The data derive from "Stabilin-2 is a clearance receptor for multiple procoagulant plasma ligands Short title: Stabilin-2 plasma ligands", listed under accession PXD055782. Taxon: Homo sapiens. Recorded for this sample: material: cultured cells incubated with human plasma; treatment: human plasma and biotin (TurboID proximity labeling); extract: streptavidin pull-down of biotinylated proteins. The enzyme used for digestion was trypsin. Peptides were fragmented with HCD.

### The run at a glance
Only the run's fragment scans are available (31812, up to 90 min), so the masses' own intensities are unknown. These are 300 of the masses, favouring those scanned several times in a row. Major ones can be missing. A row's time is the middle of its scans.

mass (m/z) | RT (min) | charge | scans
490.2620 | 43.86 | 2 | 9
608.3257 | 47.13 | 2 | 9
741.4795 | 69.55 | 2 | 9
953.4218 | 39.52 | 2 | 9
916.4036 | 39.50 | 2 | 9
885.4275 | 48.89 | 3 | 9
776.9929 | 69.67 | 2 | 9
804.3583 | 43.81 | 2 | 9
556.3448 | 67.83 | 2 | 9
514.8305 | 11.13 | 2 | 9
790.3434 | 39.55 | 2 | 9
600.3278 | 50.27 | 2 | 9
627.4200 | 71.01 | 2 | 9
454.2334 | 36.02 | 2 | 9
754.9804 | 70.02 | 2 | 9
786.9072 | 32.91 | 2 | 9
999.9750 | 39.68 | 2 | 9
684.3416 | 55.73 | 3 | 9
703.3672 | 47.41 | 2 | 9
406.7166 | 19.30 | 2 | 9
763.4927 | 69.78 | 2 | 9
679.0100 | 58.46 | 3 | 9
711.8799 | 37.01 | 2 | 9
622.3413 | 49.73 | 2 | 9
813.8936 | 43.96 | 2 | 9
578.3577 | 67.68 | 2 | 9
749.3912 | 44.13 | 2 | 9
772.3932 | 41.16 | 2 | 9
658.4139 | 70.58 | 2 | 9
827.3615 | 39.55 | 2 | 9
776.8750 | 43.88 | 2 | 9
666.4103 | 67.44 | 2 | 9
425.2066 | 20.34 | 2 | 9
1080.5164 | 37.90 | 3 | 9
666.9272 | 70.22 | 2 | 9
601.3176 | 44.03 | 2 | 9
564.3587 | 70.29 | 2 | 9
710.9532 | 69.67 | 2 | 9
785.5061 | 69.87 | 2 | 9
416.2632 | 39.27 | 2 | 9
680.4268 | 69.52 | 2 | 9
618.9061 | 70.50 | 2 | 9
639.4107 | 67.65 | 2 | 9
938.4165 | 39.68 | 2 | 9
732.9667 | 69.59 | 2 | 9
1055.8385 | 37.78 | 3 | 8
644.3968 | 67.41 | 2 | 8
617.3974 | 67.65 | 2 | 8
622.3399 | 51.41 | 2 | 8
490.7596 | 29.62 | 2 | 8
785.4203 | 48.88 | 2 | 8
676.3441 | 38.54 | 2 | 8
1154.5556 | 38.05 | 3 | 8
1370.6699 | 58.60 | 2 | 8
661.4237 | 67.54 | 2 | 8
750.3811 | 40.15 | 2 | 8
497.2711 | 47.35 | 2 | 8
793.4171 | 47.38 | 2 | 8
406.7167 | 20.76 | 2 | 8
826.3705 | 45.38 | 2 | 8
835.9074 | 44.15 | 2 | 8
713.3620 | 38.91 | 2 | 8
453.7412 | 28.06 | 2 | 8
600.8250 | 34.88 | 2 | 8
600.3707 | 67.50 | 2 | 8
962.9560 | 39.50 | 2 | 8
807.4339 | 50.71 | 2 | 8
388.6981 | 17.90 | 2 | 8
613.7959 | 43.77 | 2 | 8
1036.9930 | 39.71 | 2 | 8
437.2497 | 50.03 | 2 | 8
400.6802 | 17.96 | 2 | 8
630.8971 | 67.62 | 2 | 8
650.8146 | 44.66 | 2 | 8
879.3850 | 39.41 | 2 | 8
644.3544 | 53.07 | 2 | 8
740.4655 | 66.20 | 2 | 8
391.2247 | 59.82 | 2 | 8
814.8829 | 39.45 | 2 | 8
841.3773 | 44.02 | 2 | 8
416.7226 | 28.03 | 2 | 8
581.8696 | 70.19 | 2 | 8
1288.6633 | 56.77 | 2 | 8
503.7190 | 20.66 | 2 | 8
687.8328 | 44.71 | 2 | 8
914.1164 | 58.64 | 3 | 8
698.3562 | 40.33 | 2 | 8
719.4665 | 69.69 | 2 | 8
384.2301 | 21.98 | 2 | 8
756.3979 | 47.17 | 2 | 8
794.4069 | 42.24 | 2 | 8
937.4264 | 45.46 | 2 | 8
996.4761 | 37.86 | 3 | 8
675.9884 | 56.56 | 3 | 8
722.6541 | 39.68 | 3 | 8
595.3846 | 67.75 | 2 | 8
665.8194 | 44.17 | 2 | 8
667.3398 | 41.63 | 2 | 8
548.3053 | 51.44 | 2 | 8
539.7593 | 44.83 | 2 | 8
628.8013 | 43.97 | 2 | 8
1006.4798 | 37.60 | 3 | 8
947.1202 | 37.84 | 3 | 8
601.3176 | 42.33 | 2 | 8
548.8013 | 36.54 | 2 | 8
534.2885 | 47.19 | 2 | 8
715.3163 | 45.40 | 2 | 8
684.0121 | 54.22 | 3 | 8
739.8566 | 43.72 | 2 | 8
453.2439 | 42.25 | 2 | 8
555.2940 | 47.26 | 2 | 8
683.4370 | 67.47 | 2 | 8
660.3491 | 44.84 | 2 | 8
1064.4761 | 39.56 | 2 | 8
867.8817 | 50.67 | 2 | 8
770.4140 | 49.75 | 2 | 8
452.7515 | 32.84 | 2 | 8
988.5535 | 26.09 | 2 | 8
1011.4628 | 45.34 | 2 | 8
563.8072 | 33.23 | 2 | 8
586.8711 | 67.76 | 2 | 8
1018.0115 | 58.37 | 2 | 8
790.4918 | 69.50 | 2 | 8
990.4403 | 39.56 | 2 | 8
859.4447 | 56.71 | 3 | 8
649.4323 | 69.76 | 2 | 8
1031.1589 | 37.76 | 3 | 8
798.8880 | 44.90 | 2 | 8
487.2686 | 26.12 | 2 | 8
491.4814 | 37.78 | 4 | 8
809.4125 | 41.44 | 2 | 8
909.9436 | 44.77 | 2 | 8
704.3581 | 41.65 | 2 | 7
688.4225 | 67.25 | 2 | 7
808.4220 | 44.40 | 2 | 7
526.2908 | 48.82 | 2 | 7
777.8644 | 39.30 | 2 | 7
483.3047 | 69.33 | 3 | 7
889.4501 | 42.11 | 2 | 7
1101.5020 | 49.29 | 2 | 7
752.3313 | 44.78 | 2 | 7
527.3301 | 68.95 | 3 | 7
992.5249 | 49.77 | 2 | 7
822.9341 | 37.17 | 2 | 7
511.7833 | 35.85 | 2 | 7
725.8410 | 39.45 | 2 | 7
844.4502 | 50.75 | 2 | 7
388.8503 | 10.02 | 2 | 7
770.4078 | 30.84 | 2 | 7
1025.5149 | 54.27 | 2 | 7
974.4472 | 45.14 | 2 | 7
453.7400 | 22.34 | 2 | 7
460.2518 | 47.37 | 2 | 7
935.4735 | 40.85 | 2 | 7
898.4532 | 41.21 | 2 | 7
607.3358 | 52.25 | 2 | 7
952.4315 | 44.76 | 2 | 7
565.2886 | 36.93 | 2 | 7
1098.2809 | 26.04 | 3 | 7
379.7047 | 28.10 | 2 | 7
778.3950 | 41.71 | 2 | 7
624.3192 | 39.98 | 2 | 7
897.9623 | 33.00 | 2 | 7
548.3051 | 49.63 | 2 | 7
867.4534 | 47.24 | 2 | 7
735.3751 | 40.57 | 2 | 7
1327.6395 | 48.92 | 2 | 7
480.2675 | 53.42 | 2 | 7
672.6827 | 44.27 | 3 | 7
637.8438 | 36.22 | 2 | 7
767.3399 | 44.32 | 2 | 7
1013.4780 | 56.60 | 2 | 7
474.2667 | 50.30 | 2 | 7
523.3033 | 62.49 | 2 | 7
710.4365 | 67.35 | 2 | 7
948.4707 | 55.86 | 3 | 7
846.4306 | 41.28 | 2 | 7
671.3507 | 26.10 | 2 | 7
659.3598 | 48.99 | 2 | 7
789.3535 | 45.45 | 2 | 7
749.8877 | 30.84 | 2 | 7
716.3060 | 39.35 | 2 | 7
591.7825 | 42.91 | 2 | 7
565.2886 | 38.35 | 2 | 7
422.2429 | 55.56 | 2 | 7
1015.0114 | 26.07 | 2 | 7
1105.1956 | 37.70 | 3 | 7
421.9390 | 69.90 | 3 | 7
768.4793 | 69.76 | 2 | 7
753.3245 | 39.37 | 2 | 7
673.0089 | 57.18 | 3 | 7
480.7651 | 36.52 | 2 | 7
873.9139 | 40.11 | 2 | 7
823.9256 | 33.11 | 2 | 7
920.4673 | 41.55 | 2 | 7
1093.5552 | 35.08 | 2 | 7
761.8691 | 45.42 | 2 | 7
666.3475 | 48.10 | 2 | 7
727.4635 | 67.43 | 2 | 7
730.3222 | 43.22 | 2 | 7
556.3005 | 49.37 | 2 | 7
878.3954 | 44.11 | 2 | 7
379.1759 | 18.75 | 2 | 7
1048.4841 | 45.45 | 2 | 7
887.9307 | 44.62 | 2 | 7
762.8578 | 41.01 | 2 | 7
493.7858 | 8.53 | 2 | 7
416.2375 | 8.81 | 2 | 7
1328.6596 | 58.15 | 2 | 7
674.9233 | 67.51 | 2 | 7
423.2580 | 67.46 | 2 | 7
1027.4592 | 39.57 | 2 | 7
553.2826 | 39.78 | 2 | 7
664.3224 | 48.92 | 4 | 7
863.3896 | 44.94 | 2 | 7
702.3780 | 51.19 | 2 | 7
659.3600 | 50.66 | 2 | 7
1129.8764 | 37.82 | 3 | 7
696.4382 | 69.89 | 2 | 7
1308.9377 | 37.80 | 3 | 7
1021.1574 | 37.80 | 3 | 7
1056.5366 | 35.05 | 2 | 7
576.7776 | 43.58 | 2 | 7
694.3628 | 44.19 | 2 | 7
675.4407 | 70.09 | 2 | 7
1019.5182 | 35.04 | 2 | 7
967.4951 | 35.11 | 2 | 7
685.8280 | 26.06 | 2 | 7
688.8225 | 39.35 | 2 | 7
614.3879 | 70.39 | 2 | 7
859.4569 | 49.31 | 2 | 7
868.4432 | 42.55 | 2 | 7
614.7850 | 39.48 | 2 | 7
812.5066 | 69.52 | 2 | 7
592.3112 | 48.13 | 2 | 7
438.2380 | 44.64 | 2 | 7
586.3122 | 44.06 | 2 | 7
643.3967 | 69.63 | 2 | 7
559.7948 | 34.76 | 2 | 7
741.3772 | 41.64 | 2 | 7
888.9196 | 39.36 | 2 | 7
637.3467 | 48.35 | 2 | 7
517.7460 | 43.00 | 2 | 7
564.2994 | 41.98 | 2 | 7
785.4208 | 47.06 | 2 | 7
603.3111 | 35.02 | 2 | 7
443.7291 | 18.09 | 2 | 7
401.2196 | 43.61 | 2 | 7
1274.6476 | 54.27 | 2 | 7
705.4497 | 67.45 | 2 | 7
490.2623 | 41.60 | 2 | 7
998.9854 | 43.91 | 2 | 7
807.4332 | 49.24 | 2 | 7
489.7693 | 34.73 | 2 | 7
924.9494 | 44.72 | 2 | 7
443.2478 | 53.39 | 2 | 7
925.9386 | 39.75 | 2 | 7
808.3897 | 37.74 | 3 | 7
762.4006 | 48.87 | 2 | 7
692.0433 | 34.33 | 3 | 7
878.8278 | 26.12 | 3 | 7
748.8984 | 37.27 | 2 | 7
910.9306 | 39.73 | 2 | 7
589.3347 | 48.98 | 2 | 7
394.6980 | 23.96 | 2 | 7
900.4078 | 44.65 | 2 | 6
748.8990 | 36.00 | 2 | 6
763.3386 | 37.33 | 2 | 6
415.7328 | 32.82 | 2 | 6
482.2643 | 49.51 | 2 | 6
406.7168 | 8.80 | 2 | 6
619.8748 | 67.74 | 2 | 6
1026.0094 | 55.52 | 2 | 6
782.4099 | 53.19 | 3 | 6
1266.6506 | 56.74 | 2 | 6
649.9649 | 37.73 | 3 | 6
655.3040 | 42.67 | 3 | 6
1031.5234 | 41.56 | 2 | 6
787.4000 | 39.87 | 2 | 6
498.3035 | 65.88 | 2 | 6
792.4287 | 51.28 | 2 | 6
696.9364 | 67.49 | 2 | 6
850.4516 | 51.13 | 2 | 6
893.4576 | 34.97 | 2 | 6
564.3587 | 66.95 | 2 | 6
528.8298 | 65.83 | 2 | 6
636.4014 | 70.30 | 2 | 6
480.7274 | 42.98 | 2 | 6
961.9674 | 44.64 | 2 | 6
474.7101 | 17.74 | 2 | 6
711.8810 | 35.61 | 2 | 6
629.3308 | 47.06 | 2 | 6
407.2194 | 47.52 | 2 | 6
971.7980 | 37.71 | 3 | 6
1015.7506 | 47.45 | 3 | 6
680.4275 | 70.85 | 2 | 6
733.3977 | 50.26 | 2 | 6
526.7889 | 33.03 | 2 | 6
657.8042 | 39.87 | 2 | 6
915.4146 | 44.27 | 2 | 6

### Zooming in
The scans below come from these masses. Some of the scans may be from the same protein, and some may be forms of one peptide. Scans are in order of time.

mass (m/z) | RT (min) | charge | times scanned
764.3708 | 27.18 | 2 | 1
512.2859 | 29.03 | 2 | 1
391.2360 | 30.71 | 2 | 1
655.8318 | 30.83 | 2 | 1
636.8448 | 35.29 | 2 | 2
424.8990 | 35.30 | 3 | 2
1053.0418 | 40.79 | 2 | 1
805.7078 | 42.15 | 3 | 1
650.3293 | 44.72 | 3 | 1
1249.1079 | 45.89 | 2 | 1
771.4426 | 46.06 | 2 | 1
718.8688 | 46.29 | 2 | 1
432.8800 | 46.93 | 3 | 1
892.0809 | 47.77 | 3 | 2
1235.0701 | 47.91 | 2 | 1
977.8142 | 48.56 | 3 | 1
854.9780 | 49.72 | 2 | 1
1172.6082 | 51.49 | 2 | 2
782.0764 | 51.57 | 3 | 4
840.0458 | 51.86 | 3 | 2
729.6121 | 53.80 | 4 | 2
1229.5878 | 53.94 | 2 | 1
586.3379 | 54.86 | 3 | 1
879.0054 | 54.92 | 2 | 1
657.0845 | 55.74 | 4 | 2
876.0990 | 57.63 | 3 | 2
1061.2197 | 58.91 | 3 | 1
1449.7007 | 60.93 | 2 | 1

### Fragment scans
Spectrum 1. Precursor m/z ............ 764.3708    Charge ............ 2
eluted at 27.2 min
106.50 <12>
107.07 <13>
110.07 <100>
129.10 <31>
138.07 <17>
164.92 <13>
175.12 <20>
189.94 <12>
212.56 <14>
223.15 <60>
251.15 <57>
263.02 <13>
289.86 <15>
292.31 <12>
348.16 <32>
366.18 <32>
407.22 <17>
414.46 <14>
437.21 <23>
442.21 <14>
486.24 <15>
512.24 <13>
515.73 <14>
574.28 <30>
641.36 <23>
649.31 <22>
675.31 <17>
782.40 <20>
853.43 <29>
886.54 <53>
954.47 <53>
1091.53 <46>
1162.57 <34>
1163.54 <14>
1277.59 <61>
Match: HLDAHTAAHSQSPR - 0.99
Identified fragments: 110.07 [imm H]; 175.12 [y_1]; 223.15 [a_2]; 251.15 [b_2]; 348.16 [b_3-18]; 366.18 [b_3]; 437.21 [b_4]; 512.24 [b_10-18^2]; 574.28 [b_5]; 675.31 [b_6]; 782.40 [y_7]; 853.43 [y_8]; 954.47 [b_9]; 1091.53 [y_10]; 1162.57 [y_11]; 1277.59 [y_12]

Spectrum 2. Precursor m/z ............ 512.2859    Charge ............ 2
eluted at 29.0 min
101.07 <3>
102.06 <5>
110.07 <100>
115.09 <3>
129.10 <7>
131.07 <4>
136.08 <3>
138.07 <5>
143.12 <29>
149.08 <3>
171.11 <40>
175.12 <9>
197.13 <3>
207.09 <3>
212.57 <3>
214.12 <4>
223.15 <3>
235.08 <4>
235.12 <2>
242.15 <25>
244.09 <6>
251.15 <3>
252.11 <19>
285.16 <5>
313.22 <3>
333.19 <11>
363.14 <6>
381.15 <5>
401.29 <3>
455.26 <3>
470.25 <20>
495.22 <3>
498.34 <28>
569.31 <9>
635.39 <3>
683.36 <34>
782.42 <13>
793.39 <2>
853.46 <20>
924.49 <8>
Match: VAAVNVHGTR - 0.99
Identified fragments: 110.07 [imm H]; 143.12 [a_2]; 171.11 [b_2]; 175.12 [y_1]; 214.12 [int VN]; 242.15 [b_3]; 285.16 [y_5^2]; 333.19 [y_3]; 455.26 [b_5]; 470.25 [y_4]; 569.31 [y_5]; 683.36 [y_6]; 782.42 [y_7]; 853.46 [y_8]; 924.49 [y_9]

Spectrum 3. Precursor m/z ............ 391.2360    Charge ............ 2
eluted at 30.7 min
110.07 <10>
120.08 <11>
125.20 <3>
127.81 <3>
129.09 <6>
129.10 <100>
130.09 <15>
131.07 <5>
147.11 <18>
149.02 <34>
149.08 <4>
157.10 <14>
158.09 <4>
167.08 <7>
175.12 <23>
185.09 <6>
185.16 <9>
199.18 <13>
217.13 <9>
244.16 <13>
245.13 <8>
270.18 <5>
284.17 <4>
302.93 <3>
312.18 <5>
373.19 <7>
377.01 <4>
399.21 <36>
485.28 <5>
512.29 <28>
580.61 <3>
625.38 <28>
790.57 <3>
Match: GVLISHR - 0.99
Identified fragments: 110.07 [imm H]; 129.10 [a_2]; 157.10 [b_2]; 158.09 [y_1-17]; 175.12 [y_1]; 270.18 [b_3]; 312.18 [y_2]; 399.21 [y_3]; 512.29 [y_4]; 625.38 [y_5]

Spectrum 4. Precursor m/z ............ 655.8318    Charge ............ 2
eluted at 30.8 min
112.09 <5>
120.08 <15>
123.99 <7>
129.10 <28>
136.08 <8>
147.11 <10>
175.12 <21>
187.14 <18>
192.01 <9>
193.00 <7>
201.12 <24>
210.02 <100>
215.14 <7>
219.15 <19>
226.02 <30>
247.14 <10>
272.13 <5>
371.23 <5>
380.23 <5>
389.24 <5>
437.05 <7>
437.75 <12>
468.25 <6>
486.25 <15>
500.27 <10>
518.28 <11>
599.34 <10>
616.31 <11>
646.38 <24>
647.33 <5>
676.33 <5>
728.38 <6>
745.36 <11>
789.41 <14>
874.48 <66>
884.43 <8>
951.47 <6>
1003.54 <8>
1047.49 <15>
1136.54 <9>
Match: VFYREGAQANR - 0.99
Identified fragments: 112.09 [imm R-17]; 120.08 [imm F]; 136.08 [imm Y]; 175.12 [y_1]; 219.15 [a_2]; 247.14 [b_2]; 272.13 [y_2-17]; 616.31 [y_6]; 745.36 [y_7]; 884.43 [y_8-17]; 951.47 [b_8]; 1047.49 [y_9-17]; 1136.54 [b_10]

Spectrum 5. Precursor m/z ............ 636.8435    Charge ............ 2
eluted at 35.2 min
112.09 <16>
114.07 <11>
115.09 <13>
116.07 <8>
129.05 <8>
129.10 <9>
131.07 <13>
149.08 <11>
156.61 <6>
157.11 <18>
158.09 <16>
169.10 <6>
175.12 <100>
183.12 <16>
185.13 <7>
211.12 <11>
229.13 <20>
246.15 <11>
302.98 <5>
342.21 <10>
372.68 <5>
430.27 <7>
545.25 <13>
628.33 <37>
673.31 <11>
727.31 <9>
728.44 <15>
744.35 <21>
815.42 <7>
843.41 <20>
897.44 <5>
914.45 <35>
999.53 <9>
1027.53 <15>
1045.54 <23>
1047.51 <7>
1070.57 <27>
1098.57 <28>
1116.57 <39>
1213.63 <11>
Match: RAMGEQAVALAR - 0.99
Identified fragments: 112.09 [imm R-17]; 157.11 [y_1-18]; 158.09 [y_1-17]; 175.12 [y_1]; 185.13 [int AL]; 211.12 [b_2-17]; 229.13 [y_2-17]; 246.15 [y_2]; 342.21 [y_3-17]; 372.68 [b_7^2]; 430.27 [y_4]; 545.25 [b_5]; 628.33 [prec-17^2]; 673.31 [b_6]; 727.31 [b_7-17]; 728.44 [y_7]; 744.35 [b_7]; 815.42 [a_8]; 843.41 [b_8]; 914.45 [b_9]; 999.53 [a_10]; 1027.53 [b_10]; 1045.54 [y_10]; 1070.57 [a_11]; 1098.57 [b_11]; 1116.57 [y_11]

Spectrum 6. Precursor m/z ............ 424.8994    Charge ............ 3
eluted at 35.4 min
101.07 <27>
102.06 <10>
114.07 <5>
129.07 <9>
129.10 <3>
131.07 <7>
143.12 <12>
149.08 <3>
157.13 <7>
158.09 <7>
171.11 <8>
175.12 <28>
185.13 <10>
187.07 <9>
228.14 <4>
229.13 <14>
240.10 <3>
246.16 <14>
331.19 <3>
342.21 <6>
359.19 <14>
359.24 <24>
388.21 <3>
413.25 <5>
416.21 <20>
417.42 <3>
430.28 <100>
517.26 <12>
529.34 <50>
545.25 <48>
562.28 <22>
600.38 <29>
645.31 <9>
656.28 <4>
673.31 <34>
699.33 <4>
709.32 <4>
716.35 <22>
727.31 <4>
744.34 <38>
The same neutral mass as scan 5, in a different charge state and at about the same time. Shared peaks include scan 5's b_5, b_6, b_7, y_1, y_2 and y_4.
Match: RAMGEQAVALAR - 0.99
Identified fragments: 101.07 [imm Q]; 102.06 [imm E]; 143.12 [int AV-28]; 157.13 [int AL-28]; 158.09 [y_1-17]; 171.11 [int AV]; 175.12 [y_1]; 185.13 [int AL]; 187.07 [int GE]; 228.14 [b_2]; 229.13 [y_2-17]; 246.16 [y_2]; 331.19 [a_3]; 342.21 [y_3-17]; 359.19 [b_3]; 359.24 [y_3]; 388.21 [a_4]; 413.25 [y_4-17]; 416.21 [b_4]; 430.28 [y_4]; 517.26 [a_5]; 529.34 [y_5]; 545.25 [b_5]; 600.38 [y_6]; 645.31 [a_6]; 656.28 [b_6-17]; 673.31 [b_6]; 716.35 [a_7]; 727.31 [b_7-17]; 744.34 [b_7]

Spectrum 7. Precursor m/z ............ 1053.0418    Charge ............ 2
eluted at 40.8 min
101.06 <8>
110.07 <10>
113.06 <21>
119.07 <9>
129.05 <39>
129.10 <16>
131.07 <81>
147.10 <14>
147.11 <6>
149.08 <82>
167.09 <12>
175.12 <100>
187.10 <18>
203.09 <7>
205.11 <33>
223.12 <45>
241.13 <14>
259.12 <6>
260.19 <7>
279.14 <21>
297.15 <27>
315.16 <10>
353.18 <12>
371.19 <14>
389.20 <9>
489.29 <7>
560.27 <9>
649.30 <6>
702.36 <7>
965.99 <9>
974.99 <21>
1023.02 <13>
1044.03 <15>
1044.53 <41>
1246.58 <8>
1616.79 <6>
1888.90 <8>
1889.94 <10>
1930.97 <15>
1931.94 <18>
Match: IVRSEQEFQEQLESARR - 0.60
Identified fragments: 175.12 [y_1]; 353.18 [int EQL-18]; 371.19 [int EQL]; 489.29 [y_4]; 965.99 [b_16^2]; 1044.03 [prec-18^2]; 1044.53 [prec-17^2]; 1246.58 [b_10]; 1616.79 [b_13]; 1930.97 [b_16]

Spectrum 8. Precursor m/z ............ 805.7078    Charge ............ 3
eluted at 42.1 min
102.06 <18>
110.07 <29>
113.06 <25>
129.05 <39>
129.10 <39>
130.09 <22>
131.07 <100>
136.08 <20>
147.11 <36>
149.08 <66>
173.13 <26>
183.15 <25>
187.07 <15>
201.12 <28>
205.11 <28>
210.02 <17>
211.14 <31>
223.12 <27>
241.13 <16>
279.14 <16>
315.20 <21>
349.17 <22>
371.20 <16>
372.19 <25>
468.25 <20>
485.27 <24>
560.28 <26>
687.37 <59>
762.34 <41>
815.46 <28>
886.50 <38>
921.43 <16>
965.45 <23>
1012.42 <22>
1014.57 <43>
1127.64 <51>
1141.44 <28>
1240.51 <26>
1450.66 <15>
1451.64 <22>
Match: EGAQANRHTPLVEFEEEESDK - 0.90
Identified fragments: 102.06 [a_1]; 110.07 [imm H]; 129.10 [y_1-18]; 130.09 [y_1-17]; 147.11 [y_1]; 187.07 [b_2]; 349.17 [y_3]; 965.45 [b_9]; 1012.42 [y_8]; 1141.44 [y_9]; 1240.51 [y_10]; 1450.66 [y_12]

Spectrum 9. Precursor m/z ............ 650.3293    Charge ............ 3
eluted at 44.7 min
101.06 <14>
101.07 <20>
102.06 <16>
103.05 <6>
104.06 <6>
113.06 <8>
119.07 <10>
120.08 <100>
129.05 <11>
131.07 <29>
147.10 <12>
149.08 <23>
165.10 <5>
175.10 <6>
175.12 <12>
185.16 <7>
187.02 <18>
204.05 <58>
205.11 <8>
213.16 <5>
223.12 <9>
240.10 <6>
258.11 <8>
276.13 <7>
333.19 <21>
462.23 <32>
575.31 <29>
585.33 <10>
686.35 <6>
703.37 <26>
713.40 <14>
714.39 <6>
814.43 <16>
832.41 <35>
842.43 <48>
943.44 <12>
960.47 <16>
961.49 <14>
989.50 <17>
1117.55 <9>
Match: IVRSEQEFQEQLESAR - 0.99
Identified fragments: 101.07 [imm Q]; 102.06 [imm E]; 120.08 [imm F]; 175.12 [y_1]; 185.16 [a_2]; 213.16 [b_2]; 240.10 [int EQ-18]; 258.11 [int EQ]; 276.13 [int FQ]; 333.19 [y_3]; 462.23 [y_4]; 575.31 [y_5]; 585.33 [b_5]; 686.35 [y_6-17]; 703.37 [y_6]; 713.40 [b_6]; 832.41 [y_7]; 842.43 [b_7]; 943.44 [y_8-17]; 960.47 [y_8]; 989.50 [b_8]; 1117.55 [b_9]

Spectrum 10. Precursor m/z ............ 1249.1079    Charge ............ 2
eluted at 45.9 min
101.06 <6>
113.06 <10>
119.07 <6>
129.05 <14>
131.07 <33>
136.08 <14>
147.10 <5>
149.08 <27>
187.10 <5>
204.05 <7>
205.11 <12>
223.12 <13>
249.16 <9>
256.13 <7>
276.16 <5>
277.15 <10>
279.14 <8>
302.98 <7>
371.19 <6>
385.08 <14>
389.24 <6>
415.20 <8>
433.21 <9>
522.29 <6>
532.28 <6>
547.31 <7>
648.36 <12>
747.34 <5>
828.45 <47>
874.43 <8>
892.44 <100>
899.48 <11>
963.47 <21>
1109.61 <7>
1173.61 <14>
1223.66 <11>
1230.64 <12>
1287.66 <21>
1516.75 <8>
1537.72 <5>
Match: YLSSVSSQETQGGPLAPM(+15.99)TGTIEK - 0.90
Identified fragments: 136.08 [imm Y]; 249.16 [a_2]; 276.16 [y_2]; 277.15 [b_2]; 389.24 [y_3]; 433.21 [b_4-18]; 532.28 [b_5-18]; 547.31 [y_5]; 648.36 [y_6]; 828.45 [y_8-64]; 874.43 [y_8-18]; 892.44 [y_8]; 899.48 [y_9-64]; 963.47 [y_9]; 1109.61 [y_11-64]; 1173.61 [y_11]; 1223.66 [y_13-64]; 1230.64 [y_12]; 1287.66 [y_13]; 1516.75 [y_15]

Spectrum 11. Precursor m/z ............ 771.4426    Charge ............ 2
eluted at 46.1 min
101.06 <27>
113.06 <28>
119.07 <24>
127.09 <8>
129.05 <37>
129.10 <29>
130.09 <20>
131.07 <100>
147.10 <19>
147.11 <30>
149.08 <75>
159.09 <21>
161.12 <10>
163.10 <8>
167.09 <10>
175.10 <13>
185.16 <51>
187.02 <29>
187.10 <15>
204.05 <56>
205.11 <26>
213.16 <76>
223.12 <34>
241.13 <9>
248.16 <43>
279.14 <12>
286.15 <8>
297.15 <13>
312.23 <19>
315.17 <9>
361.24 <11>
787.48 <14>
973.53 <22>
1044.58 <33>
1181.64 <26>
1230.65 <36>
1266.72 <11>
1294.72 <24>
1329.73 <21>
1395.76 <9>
Match: LVVWAADRQAALTK - 0.99
Identified fragments: 129.10 [y_1-18]; 130.09 [y_1-17]; 147.11 [y_1]; 159.09 [imm W]; 185.16 [a_2]; 213.16 [b_2]; 248.16 [y_2]; 286.15 [int VW]; 312.23 [b_3]; 361.24 [y_3]; 787.48 [y_7]; 973.53 [y_9]; 1044.58 [y_10]; 1181.64 [b_11]; 1230.65 [y_11]; 1294.72 [b_12]; 1329.73 [y_12]; 1395.76 [b_13]

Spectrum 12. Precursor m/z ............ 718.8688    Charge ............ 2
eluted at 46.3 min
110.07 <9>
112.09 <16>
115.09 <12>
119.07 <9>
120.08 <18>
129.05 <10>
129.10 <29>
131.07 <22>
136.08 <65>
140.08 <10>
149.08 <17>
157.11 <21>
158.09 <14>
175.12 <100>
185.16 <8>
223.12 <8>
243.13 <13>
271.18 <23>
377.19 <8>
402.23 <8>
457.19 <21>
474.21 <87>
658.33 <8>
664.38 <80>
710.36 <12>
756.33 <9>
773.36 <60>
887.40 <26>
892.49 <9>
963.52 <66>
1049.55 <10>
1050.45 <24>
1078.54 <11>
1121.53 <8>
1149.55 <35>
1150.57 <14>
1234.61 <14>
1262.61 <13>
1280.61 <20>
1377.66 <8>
Match: RMADALDNYVIR - 0.99
Identified fragments: 112.09 [imm R-17]; 136.08 [imm Y]; 157.11 [y_1-18]; 158.09 [y_1-17]; 175.12 [y_1]; 271.18 [y_2-17]; 457.19 [b_4-17]; 474.21 [b_4]; 658.33 [b_6]; 664.38 [y_5]; 710.36 [prec-17^2]; 756.33 [b_7-17]; 773.36 [b_7]; 887.40 [b_8]; 892.49 [y_7]; 963.52 [y_8]; 1050.45 [b_9]; 1078.54 [y_9]; 1149.55 [b_10]; 1262.61 [b_11]; 1280.61 [y_11]

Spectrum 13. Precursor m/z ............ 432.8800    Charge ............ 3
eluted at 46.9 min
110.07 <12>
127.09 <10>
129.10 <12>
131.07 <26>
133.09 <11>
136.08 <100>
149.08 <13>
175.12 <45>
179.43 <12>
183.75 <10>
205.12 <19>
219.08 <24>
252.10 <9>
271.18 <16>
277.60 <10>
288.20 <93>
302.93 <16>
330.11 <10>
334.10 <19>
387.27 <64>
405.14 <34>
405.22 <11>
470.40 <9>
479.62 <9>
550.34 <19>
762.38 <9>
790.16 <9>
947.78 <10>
Match: M(+15.99)ADALDNYVIR - 0.99
Identified fragments: 136.08 [imm Y]; 175.12 [y_1]; 219.08 [b_2]; 271.18 [y_2-17]; 288.20 [y_2]; 334.10 [b_3]; 387.27 [y_3]; 405.14 [b_4]; 550.34 [y_4]

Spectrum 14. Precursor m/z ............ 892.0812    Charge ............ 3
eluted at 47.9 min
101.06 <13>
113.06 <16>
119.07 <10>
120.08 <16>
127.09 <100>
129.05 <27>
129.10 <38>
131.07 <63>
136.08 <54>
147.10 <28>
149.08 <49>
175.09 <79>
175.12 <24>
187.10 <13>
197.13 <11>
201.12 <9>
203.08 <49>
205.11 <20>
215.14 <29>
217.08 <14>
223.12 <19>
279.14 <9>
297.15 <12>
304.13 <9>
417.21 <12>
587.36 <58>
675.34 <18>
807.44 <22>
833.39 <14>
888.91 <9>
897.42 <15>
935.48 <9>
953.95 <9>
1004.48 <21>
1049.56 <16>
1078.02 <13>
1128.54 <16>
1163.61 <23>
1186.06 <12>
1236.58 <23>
Match: AMTDTFTLQAHDQFSPFSSSSGRR - 0.90
Identified fragments: 120.08 [imm F]; 175.09 [a_2]; 175.12 [y_1]; 203.08 [b_2]; 304.13 [b_3]; 833.39 [y_15^2]; 888.91 [y_16-17^2]; 897.42 [y_16^2]; 953.95 [y_17^2]; 1004.48 [y_18^2]; 1078.02 [y_19^2]; 1128.54 [y_20^2]; 1186.06 [y_21^2]; 1236.58 [y_22^2]

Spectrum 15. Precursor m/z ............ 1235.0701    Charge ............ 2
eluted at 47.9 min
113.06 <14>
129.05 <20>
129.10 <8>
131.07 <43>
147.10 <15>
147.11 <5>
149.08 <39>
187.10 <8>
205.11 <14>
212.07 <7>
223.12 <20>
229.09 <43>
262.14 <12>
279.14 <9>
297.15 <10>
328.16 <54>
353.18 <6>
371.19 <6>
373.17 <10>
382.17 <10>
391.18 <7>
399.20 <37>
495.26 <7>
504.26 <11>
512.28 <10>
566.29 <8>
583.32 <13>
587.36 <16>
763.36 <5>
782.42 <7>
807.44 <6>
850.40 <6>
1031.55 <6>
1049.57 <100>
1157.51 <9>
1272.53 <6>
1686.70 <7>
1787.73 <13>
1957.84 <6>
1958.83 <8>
Match: NNVAIAVTYNHDGSYSMQIEDK - 0.99
Identified fragments: 129.10 [y_1-18]; 147.11 [y_1]; 212.07 [b_2-17]; 229.09 [b_2]; 262.14 [y_2]; 328.16 [b_3]; 353.18 [int QIE-18]; 371.19 [int QIE]; 373.17 [y_3-18]; 382.17 [b_4-17]; 391.18 [y_3]; 399.20 [b_4]; 495.26 [b_5-17]; 504.26 [y_4]; 512.28 [b_5]; 566.29 [b_6-17]; 583.32 [b_6]; 763.36 [y_6]; 850.40 [y_7]; 1157.51 [y_10]; 1272.53 [y_11]; 1686.70 [y_14]; 1787.73 [y_15]; 1957.84 [y_17]; 1958.83 [y_17 iso1]

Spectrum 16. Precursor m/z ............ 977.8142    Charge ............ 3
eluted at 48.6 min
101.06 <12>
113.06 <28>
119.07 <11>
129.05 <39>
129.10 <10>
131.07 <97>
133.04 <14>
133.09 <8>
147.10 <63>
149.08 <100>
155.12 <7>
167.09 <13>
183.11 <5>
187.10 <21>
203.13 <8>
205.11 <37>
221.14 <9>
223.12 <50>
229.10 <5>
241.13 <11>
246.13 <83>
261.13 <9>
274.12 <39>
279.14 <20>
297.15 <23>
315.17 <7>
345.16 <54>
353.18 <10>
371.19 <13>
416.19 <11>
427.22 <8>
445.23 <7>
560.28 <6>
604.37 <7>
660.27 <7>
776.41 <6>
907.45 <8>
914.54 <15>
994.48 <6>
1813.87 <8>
Match: C(+57.02)LAAEDVVFIGPDTHAIQAM(+15.99)GDKIESK - 0.90
Identified fragments: 129.10 [y_1-18]; 133.04 [a_1]; 246.13 [a_2]; 274.12 [b_2]; 345.16 [b_3]; 416.19 [b_4]; 604.37 [y_5]; 660.27 [b_6]; 776.41 [y_7]; 907.45 [y_17^2]; 994.48 [y_9]; 1813.87 [y_17]

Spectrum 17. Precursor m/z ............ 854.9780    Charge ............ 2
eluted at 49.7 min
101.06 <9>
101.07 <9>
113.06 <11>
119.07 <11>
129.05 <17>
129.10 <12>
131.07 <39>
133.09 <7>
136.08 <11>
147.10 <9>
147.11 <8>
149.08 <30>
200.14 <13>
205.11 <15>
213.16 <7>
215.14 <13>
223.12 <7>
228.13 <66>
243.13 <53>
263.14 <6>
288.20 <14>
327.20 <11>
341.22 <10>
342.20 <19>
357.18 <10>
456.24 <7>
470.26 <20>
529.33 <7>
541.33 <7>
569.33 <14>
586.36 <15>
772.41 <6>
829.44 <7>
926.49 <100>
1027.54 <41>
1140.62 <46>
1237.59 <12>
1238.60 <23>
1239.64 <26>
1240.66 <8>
Match: LEVQVLTPGGEGPATIK - 0.99
Identified fragments: 101.07 [imm Q]; 129.10 [y_1-18]; 147.11 [y_1]; 200.14 [int VQ-28]; 213.16 [int VL]; 215.14 [a_2]; 228.13 [int VQ]; 243.13 [b_2]; 327.20 [int VQV]; 341.22 [int QVL]; 342.20 [b_3]; 357.18 [int EVQ]; 456.24 [int EVQV]; 470.26 [b_4]; 529.33 [y_5]; 541.33 [a_5]; 569.33 [b_5]; 586.36 [y_6]; 772.41 [y_8]; 829.44 [y_9]; 926.49 [y_10]; 1027.54 [y_11]; 1140.62 [y_12]

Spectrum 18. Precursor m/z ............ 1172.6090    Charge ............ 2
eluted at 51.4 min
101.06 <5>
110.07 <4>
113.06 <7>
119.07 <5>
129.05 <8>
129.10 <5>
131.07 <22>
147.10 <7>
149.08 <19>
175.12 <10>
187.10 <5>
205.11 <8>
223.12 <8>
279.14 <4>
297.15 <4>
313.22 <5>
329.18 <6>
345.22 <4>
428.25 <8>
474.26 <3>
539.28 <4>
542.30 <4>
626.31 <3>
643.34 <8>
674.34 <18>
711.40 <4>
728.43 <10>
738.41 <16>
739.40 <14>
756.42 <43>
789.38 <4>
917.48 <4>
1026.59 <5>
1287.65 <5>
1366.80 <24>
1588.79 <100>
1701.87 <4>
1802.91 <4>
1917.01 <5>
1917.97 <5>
Match: KAEVNTIPGFDGVVKDAEEAVR - 0.99
Identified fragments: 175.12 [y_1]; 329.18 [b_3]; 345.22 [y_3]; 428.25 [b_4]; 474.26 [y_4]; 542.30 [b_5]; 626.31 [b_6-17]; 643.34 [b_6]; 674.34 [y_6]; 728.43 [a_7]; 738.41 [b_7-18]; 739.40 [b_7-17]; 756.42 [b_7]; 789.38 [y_7]; 917.48 [y_8]; 1287.65 [y_12]; 1588.79 [y_15]; 1701.87 [y_16]; 1802.91 [y_17]

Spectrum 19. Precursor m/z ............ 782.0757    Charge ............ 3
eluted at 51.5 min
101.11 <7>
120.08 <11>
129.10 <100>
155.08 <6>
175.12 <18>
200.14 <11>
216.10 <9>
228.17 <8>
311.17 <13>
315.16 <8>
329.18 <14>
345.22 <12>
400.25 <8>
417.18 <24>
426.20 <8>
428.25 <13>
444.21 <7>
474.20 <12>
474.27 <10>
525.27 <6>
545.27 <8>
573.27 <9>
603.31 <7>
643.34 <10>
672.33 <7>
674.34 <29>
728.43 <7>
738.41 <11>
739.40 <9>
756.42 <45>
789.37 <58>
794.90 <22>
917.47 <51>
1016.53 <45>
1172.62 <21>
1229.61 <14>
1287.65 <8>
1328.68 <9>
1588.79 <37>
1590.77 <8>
The same neutral mass as scan 18, at another charge and at about the same time. Shared peaks include scan 18's y_1, y_3, y_4, y_6, y_7, y_8, y_12 and y_15.
Match: KAEVNTIPGFDGVVKDAEEAVR - 0.99
Identified fragments: 101.11 [a_1]; 120.08 [imm F]; 155.08 [int PG]; 175.12 [y_1]; 200.14 [b_2]; 216.10 [int NT]; 228.17 [int VK]; 311.17 [b_3-18]; 315.16 [int VNT]; 329.18 [b_3]; 345.22 [y_3]; 400.25 [a_4]; 417.18 [int PGFD]; 428.25 [b_4]; 444.21 [int EVNT]; 474.20 [int PGFDG]; 474.27 [y_4]; 525.27 [b_5-17]; 573.27 [int PGFDGV]; 603.31 [y_5]; 643.34 [b_6]; 674.34 [y_6]; 728.43 [a_7]; 738.41 [b_7-18]; 739.40 [b_7-17]; 756.42 [b_7]; 789.37 [y_7]; 794.90 [y_15^2]; 917.47 [y_8]; 1016.53 [y_9]; 1229.61 [b_12]; 1287.65 [y_12]; 1328.68 [b_13]; 1588.79 [y_15]

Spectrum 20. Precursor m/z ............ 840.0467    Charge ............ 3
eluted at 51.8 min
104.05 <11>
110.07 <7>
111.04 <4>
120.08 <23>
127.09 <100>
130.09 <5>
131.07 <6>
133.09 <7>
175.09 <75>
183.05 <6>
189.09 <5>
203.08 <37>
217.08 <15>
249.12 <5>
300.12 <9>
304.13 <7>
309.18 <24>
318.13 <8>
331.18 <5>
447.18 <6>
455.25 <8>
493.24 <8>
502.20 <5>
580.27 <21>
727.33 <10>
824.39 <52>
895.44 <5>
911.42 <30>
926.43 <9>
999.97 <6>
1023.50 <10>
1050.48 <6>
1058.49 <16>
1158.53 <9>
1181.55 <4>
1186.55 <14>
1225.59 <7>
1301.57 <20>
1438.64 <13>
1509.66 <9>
Against scan 14, the neutral mass is about 156.10 Da lighter. Shared peaks include that scan's b_2 and b_3. Shifted by that mass, divided by the ion's charge: that scan's y_18^2 to 926.43 (y_17^2 here), y_19^2 to 999.97 (y_18^2 here), y_20^2 to 1050.48 (y_19^2 here), y_22^2 to 1158.53 (y_21^2 here).
Match: AMTDTFTLQAHDQFSPFSSSSGR - 0.99
Identified fragments: 104.05 [imm M]; 110.07 [imm H]; 120.08 [imm F]; 175.09 [a_2]; 189.09 [int TD-28]; 203.08 [b_2]; 217.08 [int TD]; 249.12 [int TF]; 300.12 [int TDT-18]; 304.13 [b_3]; 318.13 [int TDT]; 493.24 [y_5]; 502.20 [b_5-18]; 580.27 [y_6]; 727.33 [y_7]; 824.39 [y_8]; 911.42 [y_9]; 926.43 [y_17^2]; 999.97 [y_18^2]; 1050.48 [y_19^2]; 1058.49 [y_10]; 1158.53 [y_21^2]; 1186.55 [y_11]; 1301.57 [y_12]; 1438.64 [y_13]; 1509.66 [y_14]

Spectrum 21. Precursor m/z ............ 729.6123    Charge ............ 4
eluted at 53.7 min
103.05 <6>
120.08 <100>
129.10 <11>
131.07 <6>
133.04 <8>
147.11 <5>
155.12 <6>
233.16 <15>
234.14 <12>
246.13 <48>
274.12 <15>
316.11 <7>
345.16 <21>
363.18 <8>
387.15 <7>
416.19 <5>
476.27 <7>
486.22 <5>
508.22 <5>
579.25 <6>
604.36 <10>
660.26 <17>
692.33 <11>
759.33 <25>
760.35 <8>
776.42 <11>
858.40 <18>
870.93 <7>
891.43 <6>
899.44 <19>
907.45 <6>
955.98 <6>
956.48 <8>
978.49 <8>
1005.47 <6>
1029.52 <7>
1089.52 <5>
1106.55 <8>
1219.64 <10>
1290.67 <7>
Relative to scan 16, this peptide measures about 16.00 Da lighter. Shared peaks include scan 16's b_2, b_3, b_4, b_6, y_5 and y_7. Moved by the same mass, divided by the ion's charge: scan 16's y_9 to 978.49, y_17^2 to 899.44.
Match: C(+57.02)LAAEDVVFIGPDTHAIQAMGDKIESK - 0.99
Identified fragments: 120.08 [imm F]; 129.10 [y_1-18]; 133.04 [a_1]; 147.11 [y_1]; 234.14 [y_2]; 246.13 [a_2]; 274.12 [b_2]; 316.11 [int AED]; 345.16 [b_3]; 363.18 [y_3]; 387.15 [int AAED]; 416.19 [b_4]; 476.27 [y_4]; 604.36 [y_5]; 660.26 [b_6]; 759.33 [b_7]; 776.42 [y_7]; 858.40 [b_8]; 870.93 [y_16^2]; 899.44 [y_17^2]; 907.45 [y_8]; 955.98 [y_18^2]; 956.48 [y_18^2 iso1]; 978.49 [y_9]; 1005.47 [b_9]; 1029.52 [y_19^2]; 1089.52 [y_10-17]; 1106.55 [y_10]; 1219.64 [y_11]; 1290.67 [y_12]

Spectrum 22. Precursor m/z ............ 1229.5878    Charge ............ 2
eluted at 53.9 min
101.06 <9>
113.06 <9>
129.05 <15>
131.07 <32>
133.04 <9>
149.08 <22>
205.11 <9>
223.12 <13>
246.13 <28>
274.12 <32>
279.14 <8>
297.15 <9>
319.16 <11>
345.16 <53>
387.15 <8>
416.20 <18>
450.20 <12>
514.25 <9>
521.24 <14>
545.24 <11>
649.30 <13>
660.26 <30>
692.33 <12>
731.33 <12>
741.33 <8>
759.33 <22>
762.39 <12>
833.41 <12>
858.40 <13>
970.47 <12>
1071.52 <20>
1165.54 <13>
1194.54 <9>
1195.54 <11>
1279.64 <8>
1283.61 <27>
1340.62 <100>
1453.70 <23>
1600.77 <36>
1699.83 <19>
Against scan 21, this peptide measures about 457.26 Da lighter. The peaks in common include scan 21's b_2, b_3, b_4, b_6, b_7 and b_8. Shifted by that mass: that scan's y_7 to 319.16 (y_3 here), y_8 to 450.20 (y_4 here), y_10 to 649.30 (y_6 here), y_11 to 762.39 (y_7 here), y_12 to 833.41 (y_8 here).
Match: C(+57.02)LAAEDVVFIGPDTHAIQAMGDK - 0.99
Identified fragments: 133.04 [a_1]; 246.13 [a_2]; 274.12 [b_2]; 319.16 [y_3]; 345.16 [b_3]; 387.15 [int AAED]; 416.20 [b_4]; 450.20 [y_4]; 521.24 [y_5]; 545.24 [b_5]; 649.30 [y_6]; 660.26 [b_6]; 731.33 [a_7]; 741.33 [b_7-18]; 759.33 [b_7]; 762.39 [y_7]; 833.41 [y_8]; 858.40 [b_8]; 970.47 [y_9]; 1071.52 [y_10]; 1283.61 [y_12]; 1340.62 [y_13]; 1453.70 [y_14]; 1600.77 [y_15]; 1699.83 [y_16]

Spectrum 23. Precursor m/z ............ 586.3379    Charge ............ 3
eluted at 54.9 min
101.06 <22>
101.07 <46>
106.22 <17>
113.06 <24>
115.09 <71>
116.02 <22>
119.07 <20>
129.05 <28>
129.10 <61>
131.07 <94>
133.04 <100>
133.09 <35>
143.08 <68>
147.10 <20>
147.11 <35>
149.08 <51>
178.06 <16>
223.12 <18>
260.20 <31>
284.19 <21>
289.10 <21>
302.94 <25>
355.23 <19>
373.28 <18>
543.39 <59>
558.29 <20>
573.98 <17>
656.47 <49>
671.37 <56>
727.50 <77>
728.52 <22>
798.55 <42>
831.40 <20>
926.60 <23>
Match: AAAKESLC(+57.02)QAALGLILK - 0.99
Identified fragments: 101.07 [imm Q]; 115.09 [a_2]; 129.10 [y_1-18]; 133.04 [imm C(cam)]; 143.08 [b_2]; 147.11 [y_1]; 260.20 [y_2]; 284.19 [int LGL]; 289.10 [int C(+57.02)Q]; 355.23 [int ALGL]; 373.28 [y_3]; 543.39 [y_5]; 558.29 [b_6]; 656.47 [y_6]; 671.37 [b_7]; 727.50 [y_7]; 798.55 [y_8]; 831.40 [b_8]; 926.60 [y_9]

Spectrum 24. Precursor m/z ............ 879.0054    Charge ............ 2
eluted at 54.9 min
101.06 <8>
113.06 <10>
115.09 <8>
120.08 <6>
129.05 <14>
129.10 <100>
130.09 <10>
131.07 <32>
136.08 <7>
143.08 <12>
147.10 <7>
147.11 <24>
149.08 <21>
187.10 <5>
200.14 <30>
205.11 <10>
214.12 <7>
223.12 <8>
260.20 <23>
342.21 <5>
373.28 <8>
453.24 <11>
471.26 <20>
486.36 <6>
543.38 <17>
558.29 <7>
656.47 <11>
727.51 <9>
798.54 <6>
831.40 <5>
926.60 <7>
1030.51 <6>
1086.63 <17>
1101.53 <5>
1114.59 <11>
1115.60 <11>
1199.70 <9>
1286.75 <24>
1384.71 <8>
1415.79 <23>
Same neutral mass as scan 23, in a different charge state and at about the same time. Shared peaks include scan 23's y_1, y_2, y_3, y_5, y_6, y_7, y_8 and y_9.
Match: AAAKESLC(+57.02)QAALGLILK - 0.99
Identified fragments: 115.09 [a_2]; 129.10 [y_1-18]; 130.09 [y_1-17]; 143.08 [b_2]; 147.11 [y_1]; 200.14 [int AK]; 214.12 [b_3]; 260.20 [y_2]; 342.21 [b_4]; 373.28 [y_3]; 453.24 [b_5-18]; 471.26 [b_5]; 486.36 [y_4]; 543.38 [y_5]; 558.29 [b_6]; 656.47 [y_6]; 727.51 [y_7]; 798.54 [y_8]; 831.40 [b_8]; 926.60 [y_9]; 1030.51 [b_10]; 1086.63 [y_10]; 1101.53 [b_11]; 1199.70 [y_11]; 1286.75 [y_12]; 1384.71 [b_14]; 1415.79 [y_13]

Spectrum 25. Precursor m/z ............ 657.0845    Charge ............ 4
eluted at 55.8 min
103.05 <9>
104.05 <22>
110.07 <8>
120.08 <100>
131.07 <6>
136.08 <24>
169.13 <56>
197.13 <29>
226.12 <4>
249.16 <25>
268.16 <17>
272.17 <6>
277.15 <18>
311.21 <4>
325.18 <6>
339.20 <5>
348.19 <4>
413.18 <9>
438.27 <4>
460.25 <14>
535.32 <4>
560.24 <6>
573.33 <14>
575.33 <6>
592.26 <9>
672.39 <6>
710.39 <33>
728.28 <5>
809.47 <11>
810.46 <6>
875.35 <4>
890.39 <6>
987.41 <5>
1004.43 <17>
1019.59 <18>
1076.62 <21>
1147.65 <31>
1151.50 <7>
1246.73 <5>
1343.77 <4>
Match: IYAEDPSNNFMPVAGPLVHLSTPR - 0.99
Identified fragments: 104.05 [imm M]; 110.07 [imm H]; 120.08 [imm F]; 136.08 [imm Y]; 169.13 [int PV-28]; 197.13 [int PV]; 226.12 [int AGP]; 249.16 [a_2]; 268.16 [int PVA]; 272.17 [y_2]; 277.15 [b_2]; 325.18 [int PVAG]; 339.20 [int AGPL]; 348.19 [b_3]; 413.18 [int PSNN]; 460.25 [y_4]; 535.32 [int PVAGPL]; 560.24 [int PSNNF]; 573.33 [y_5]; 592.26 [b_5]; 672.39 [y_13^2]; 710.39 [y_6]; 809.47 [y_7]; 890.39 [b_8]; 987.41 [b_9-17]; 1004.43 [b_9]; 1019.59 [y_9]; 1076.62 [y_10]; 1147.65 [y_11]; 1151.50 [b_10]; 1246.73 [y_12]; 1343.77 [y_13]

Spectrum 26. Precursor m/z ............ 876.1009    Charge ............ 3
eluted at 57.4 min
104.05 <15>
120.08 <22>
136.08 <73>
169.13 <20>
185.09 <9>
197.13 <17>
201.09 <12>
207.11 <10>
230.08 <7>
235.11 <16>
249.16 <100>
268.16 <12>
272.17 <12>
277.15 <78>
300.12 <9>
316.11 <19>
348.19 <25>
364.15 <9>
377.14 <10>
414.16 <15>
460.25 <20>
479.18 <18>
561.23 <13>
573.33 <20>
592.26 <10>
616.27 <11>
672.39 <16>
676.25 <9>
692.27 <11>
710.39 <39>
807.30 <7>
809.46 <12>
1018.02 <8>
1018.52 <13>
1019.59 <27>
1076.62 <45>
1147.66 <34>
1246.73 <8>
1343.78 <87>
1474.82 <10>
Match: IYAEDPSN(+0.98)NFMPVAGPLVHLSTPR - 0.50; IYAEDPSNN(+0.98)FMPVAGPLVHLSTPR - 0.45
These differ only in where the modification sits.
Identified fragments (best match): 104.05 [imm M]; 120.08 [imm F]; 136.08 [imm Y]; 169.13 [int PV-28]; 185.09 [int PS]; 197.13 [int PV]; 201.09 [int AE]; 207.11 [int YA-28]; 230.08 [int N(+0.98)N]; 235.11 [int YA]; 249.16 [a_2]; 268.16 [int PVA]; 272.17 [y_2]; 277.15 [b_2]; 300.12 [int DPS]; 316.11 [int AED]; 348.19 [b_3]; 364.15 [int YAE]; 377.14 [int N(+0.98)NF]; 414.16 [int PSN(+0.98)N]; 460.25 [y_4]; 479.18 [int YAED]; 561.23 [int PSN(+0.98)NF]; 573.33 [y_5]; 592.26 [b_5]; 672.39 [y_13^2]; 692.27 [int PSN(+0.98)NFM]; 710.39 [y_6]; 809.46 [y_7]; 1018.02 [y_19^2]; 1018.52 [y_19^2 iso1]; 1019.59 [y_9]; 1076.62 [y_10]; 1147.66 [y_11]; 1246.73 [y_12]; 1343.78 [y_13]; 1474.82 [y_14]

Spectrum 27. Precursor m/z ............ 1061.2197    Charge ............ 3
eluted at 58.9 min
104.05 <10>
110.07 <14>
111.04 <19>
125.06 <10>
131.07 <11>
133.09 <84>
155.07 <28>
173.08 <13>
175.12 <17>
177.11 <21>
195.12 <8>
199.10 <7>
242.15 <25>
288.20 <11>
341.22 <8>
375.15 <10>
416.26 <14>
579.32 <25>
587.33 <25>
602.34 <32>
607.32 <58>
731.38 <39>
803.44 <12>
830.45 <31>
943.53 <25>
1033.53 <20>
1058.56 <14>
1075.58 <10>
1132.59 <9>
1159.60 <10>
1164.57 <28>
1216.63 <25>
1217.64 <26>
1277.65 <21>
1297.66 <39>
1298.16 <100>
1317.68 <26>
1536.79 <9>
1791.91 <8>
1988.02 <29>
Match: LQVEHPVTEMITGTDLVEW(+15.99)QLRIAAGEK as its M+2 isotope - 0.85
Identified fragments: 104.05 [imm M]; 110.07 [imm H]; 242.15 [b_2]; 341.22 [b_3]; 375.15 [int TGTD]; 579.32 [a_5]; 607.32 [b_5]; 803.44 [b_7]; 1033.53 [b_9]; 1164.57 [b_10]; 1277.65 [b_11]

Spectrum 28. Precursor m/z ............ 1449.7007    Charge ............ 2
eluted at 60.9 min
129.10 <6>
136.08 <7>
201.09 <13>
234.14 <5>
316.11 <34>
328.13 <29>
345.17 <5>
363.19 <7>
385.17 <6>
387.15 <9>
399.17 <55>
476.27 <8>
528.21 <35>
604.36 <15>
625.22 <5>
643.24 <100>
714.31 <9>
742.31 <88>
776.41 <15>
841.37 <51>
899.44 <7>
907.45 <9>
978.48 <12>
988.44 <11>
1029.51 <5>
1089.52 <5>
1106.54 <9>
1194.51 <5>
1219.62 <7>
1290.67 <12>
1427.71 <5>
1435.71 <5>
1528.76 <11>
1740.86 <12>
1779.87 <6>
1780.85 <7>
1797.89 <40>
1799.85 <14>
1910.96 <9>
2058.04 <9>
Relative to scan 21, the neutral mass is about 17.03 Da lighter. Recurring here: scan 21's y_7, y_8, y_9, y_10, y_11, y_12, y_17^2 and y_19^2. Moved by the same mass: that scan's b_3 to 328.13, b_4 to 399.17, b_6 to 643.24, b_7 to 742.31, b_8 to 841.37.
Match: C(+39.99)LAAEDVVFIGPDTHAIQAMGDKIESK - 0.70
Identified fragments: 129.10 [y_1-18]; 201.09 [int AE]; 234.14 [y_2]; 316.11 [int AED]; 328.13 [b_3]; 345.17 [y_3-18]; 363.19 [y_3]; 387.15 [int AAED]; 399.17 [b_4]; 476.27 [y_4]; 528.21 [b_5]; 604.36 [y_5]; 625.22 [b_6-18]; 643.24 [b_6]; 714.31 [a_7]; 742.31 [b_7]; 776.41 [y_7]; 841.37 [b_8]; 899.44 [y_17^2]; 907.45 [y_8]; 978.48 [y_9]; 988.44 [b_9]; 1029.51 [y_19^2]; 1089.52 [y_10-17]; 1106.54 [y_10]; 1219.62 [y_11]; 1290.67 [y_12]; 1427.71 [y_13]; 1528.76 [y_14]; 1740.86 [y_16]; 1779.87 [y_17-18]; 1780.85 [y_17-17]; 1797.89 [y_17]; 1910.96 [y_18]; 2058.04 [y_19]

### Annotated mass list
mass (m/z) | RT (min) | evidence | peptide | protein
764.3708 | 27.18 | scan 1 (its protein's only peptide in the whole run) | HLDAHTAAHSQSPR | SUN1 (rests on one peptide)
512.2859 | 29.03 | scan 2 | VAAVNVHGTR | ANOS1
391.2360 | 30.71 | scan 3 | GVLISHR | LRP1B
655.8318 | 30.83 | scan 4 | VFYREGAQANR | MCCC1
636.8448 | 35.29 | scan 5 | RAMGEQAVALAR | PCCA
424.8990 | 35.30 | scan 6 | RAMGEQAVALAR | PCCA
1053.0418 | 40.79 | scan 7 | IVRSEQEFQEQLESARR (uncertain) | MCCC1, if the peptide is right
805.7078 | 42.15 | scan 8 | EGAQANRHTPLVEFEEEESDK | MCCC1
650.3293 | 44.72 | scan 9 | IVRSEQEFQEQLESAR | MCCC1
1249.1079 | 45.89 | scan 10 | YLSSVSSQETQGGPLAPM(+15.99)TGTIEK | MCCC1
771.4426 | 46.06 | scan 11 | LVVWAADRQAALTK | MCCC1
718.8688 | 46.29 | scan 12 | RMADALDNYVIR | PCCA
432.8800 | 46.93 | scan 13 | M(+15.99)ADALDNYVIR | PCCA
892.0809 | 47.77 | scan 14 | AMTDTFTLQAHDQFSPFSSSSGRR | MCCC1
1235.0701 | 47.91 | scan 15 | NNVAIAVTYNHDGSYSMQIEDK | MCCC1
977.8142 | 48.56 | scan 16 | C(+57.02)LAAEDVVFIGPDTHAIQAM(+15.99)GDKIESK | PCCA
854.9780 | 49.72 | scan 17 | LEVQVLTPGGEGPATIK | ANOS1
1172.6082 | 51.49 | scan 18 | KAEVNTIPGFDGVVKDAEEAVR | PCCA
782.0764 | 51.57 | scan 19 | KAEVNTIPGFDGVVKDAEEAVR | PCCA
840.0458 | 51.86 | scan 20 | AMTDTFTLQAHDQFSPFSSSSGR | MCCC1
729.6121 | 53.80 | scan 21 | C(+57.02)LAAEDVVFIGPDTHAIQAMGDKIESK | PCCA
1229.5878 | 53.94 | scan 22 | C(+57.02)LAAEDVVFIGPDTHAIQAMGDK | PCCA
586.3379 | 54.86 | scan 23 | AAAKESLC(+57.02)QAALGLILK | MCCC1
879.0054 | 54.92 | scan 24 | AAAKESLC(+57.02)QAALGLILK | MCCC1
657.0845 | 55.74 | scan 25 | IYAEDPSNNFMPVAGPLVHLSTPR | MCCC1
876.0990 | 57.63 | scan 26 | IYAEDPSN(+0.98)NFMPVAGPLVHLSTPR (site uncertain) | MCCC1
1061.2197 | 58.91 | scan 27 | LQVEHPVTEMITGTDLVEW(+15.99)QLRIAAGEK as its M+2 isotope | MCCC1
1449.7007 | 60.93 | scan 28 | C(+39.99)LAAEDVVFIGPDTHAIQAMGDKIESK (uncertain) | PCCA, if the peptide is right

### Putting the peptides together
- Scans 2 and 17: 2 peptides of Anosmin-1 (ANOS1, P23352). These scans cover residues 263-272 and 632-648 of its 680 residues.
- Scans 4, 8, 9, 10, 11, 14, 15, 20, 23, 24, 25, 26 and 27: 11 peptides of Methylcrotonoyl-CoA carboxylase subunit alpha, mitochondrial (MCCC1, Q96RQ3). These scans cover residues 217-232, 340-367, 386-409, 437-450, 502-518, 521-544, 560-581, 636-659 and 697-721 of its 725 residues. Scan 7 may belong here too.
- Scans 5, 6, 12, 13, 16, 18, 19, 21 and 22: 6 peptides of Propionyl-CoA carboxylase alpha chain, mitochondrial (PCCA, P05165). These scans cover residues 155-181, 186-207, 314-325 and 465-476 of its 728 residues. Scan 28 may belong here too.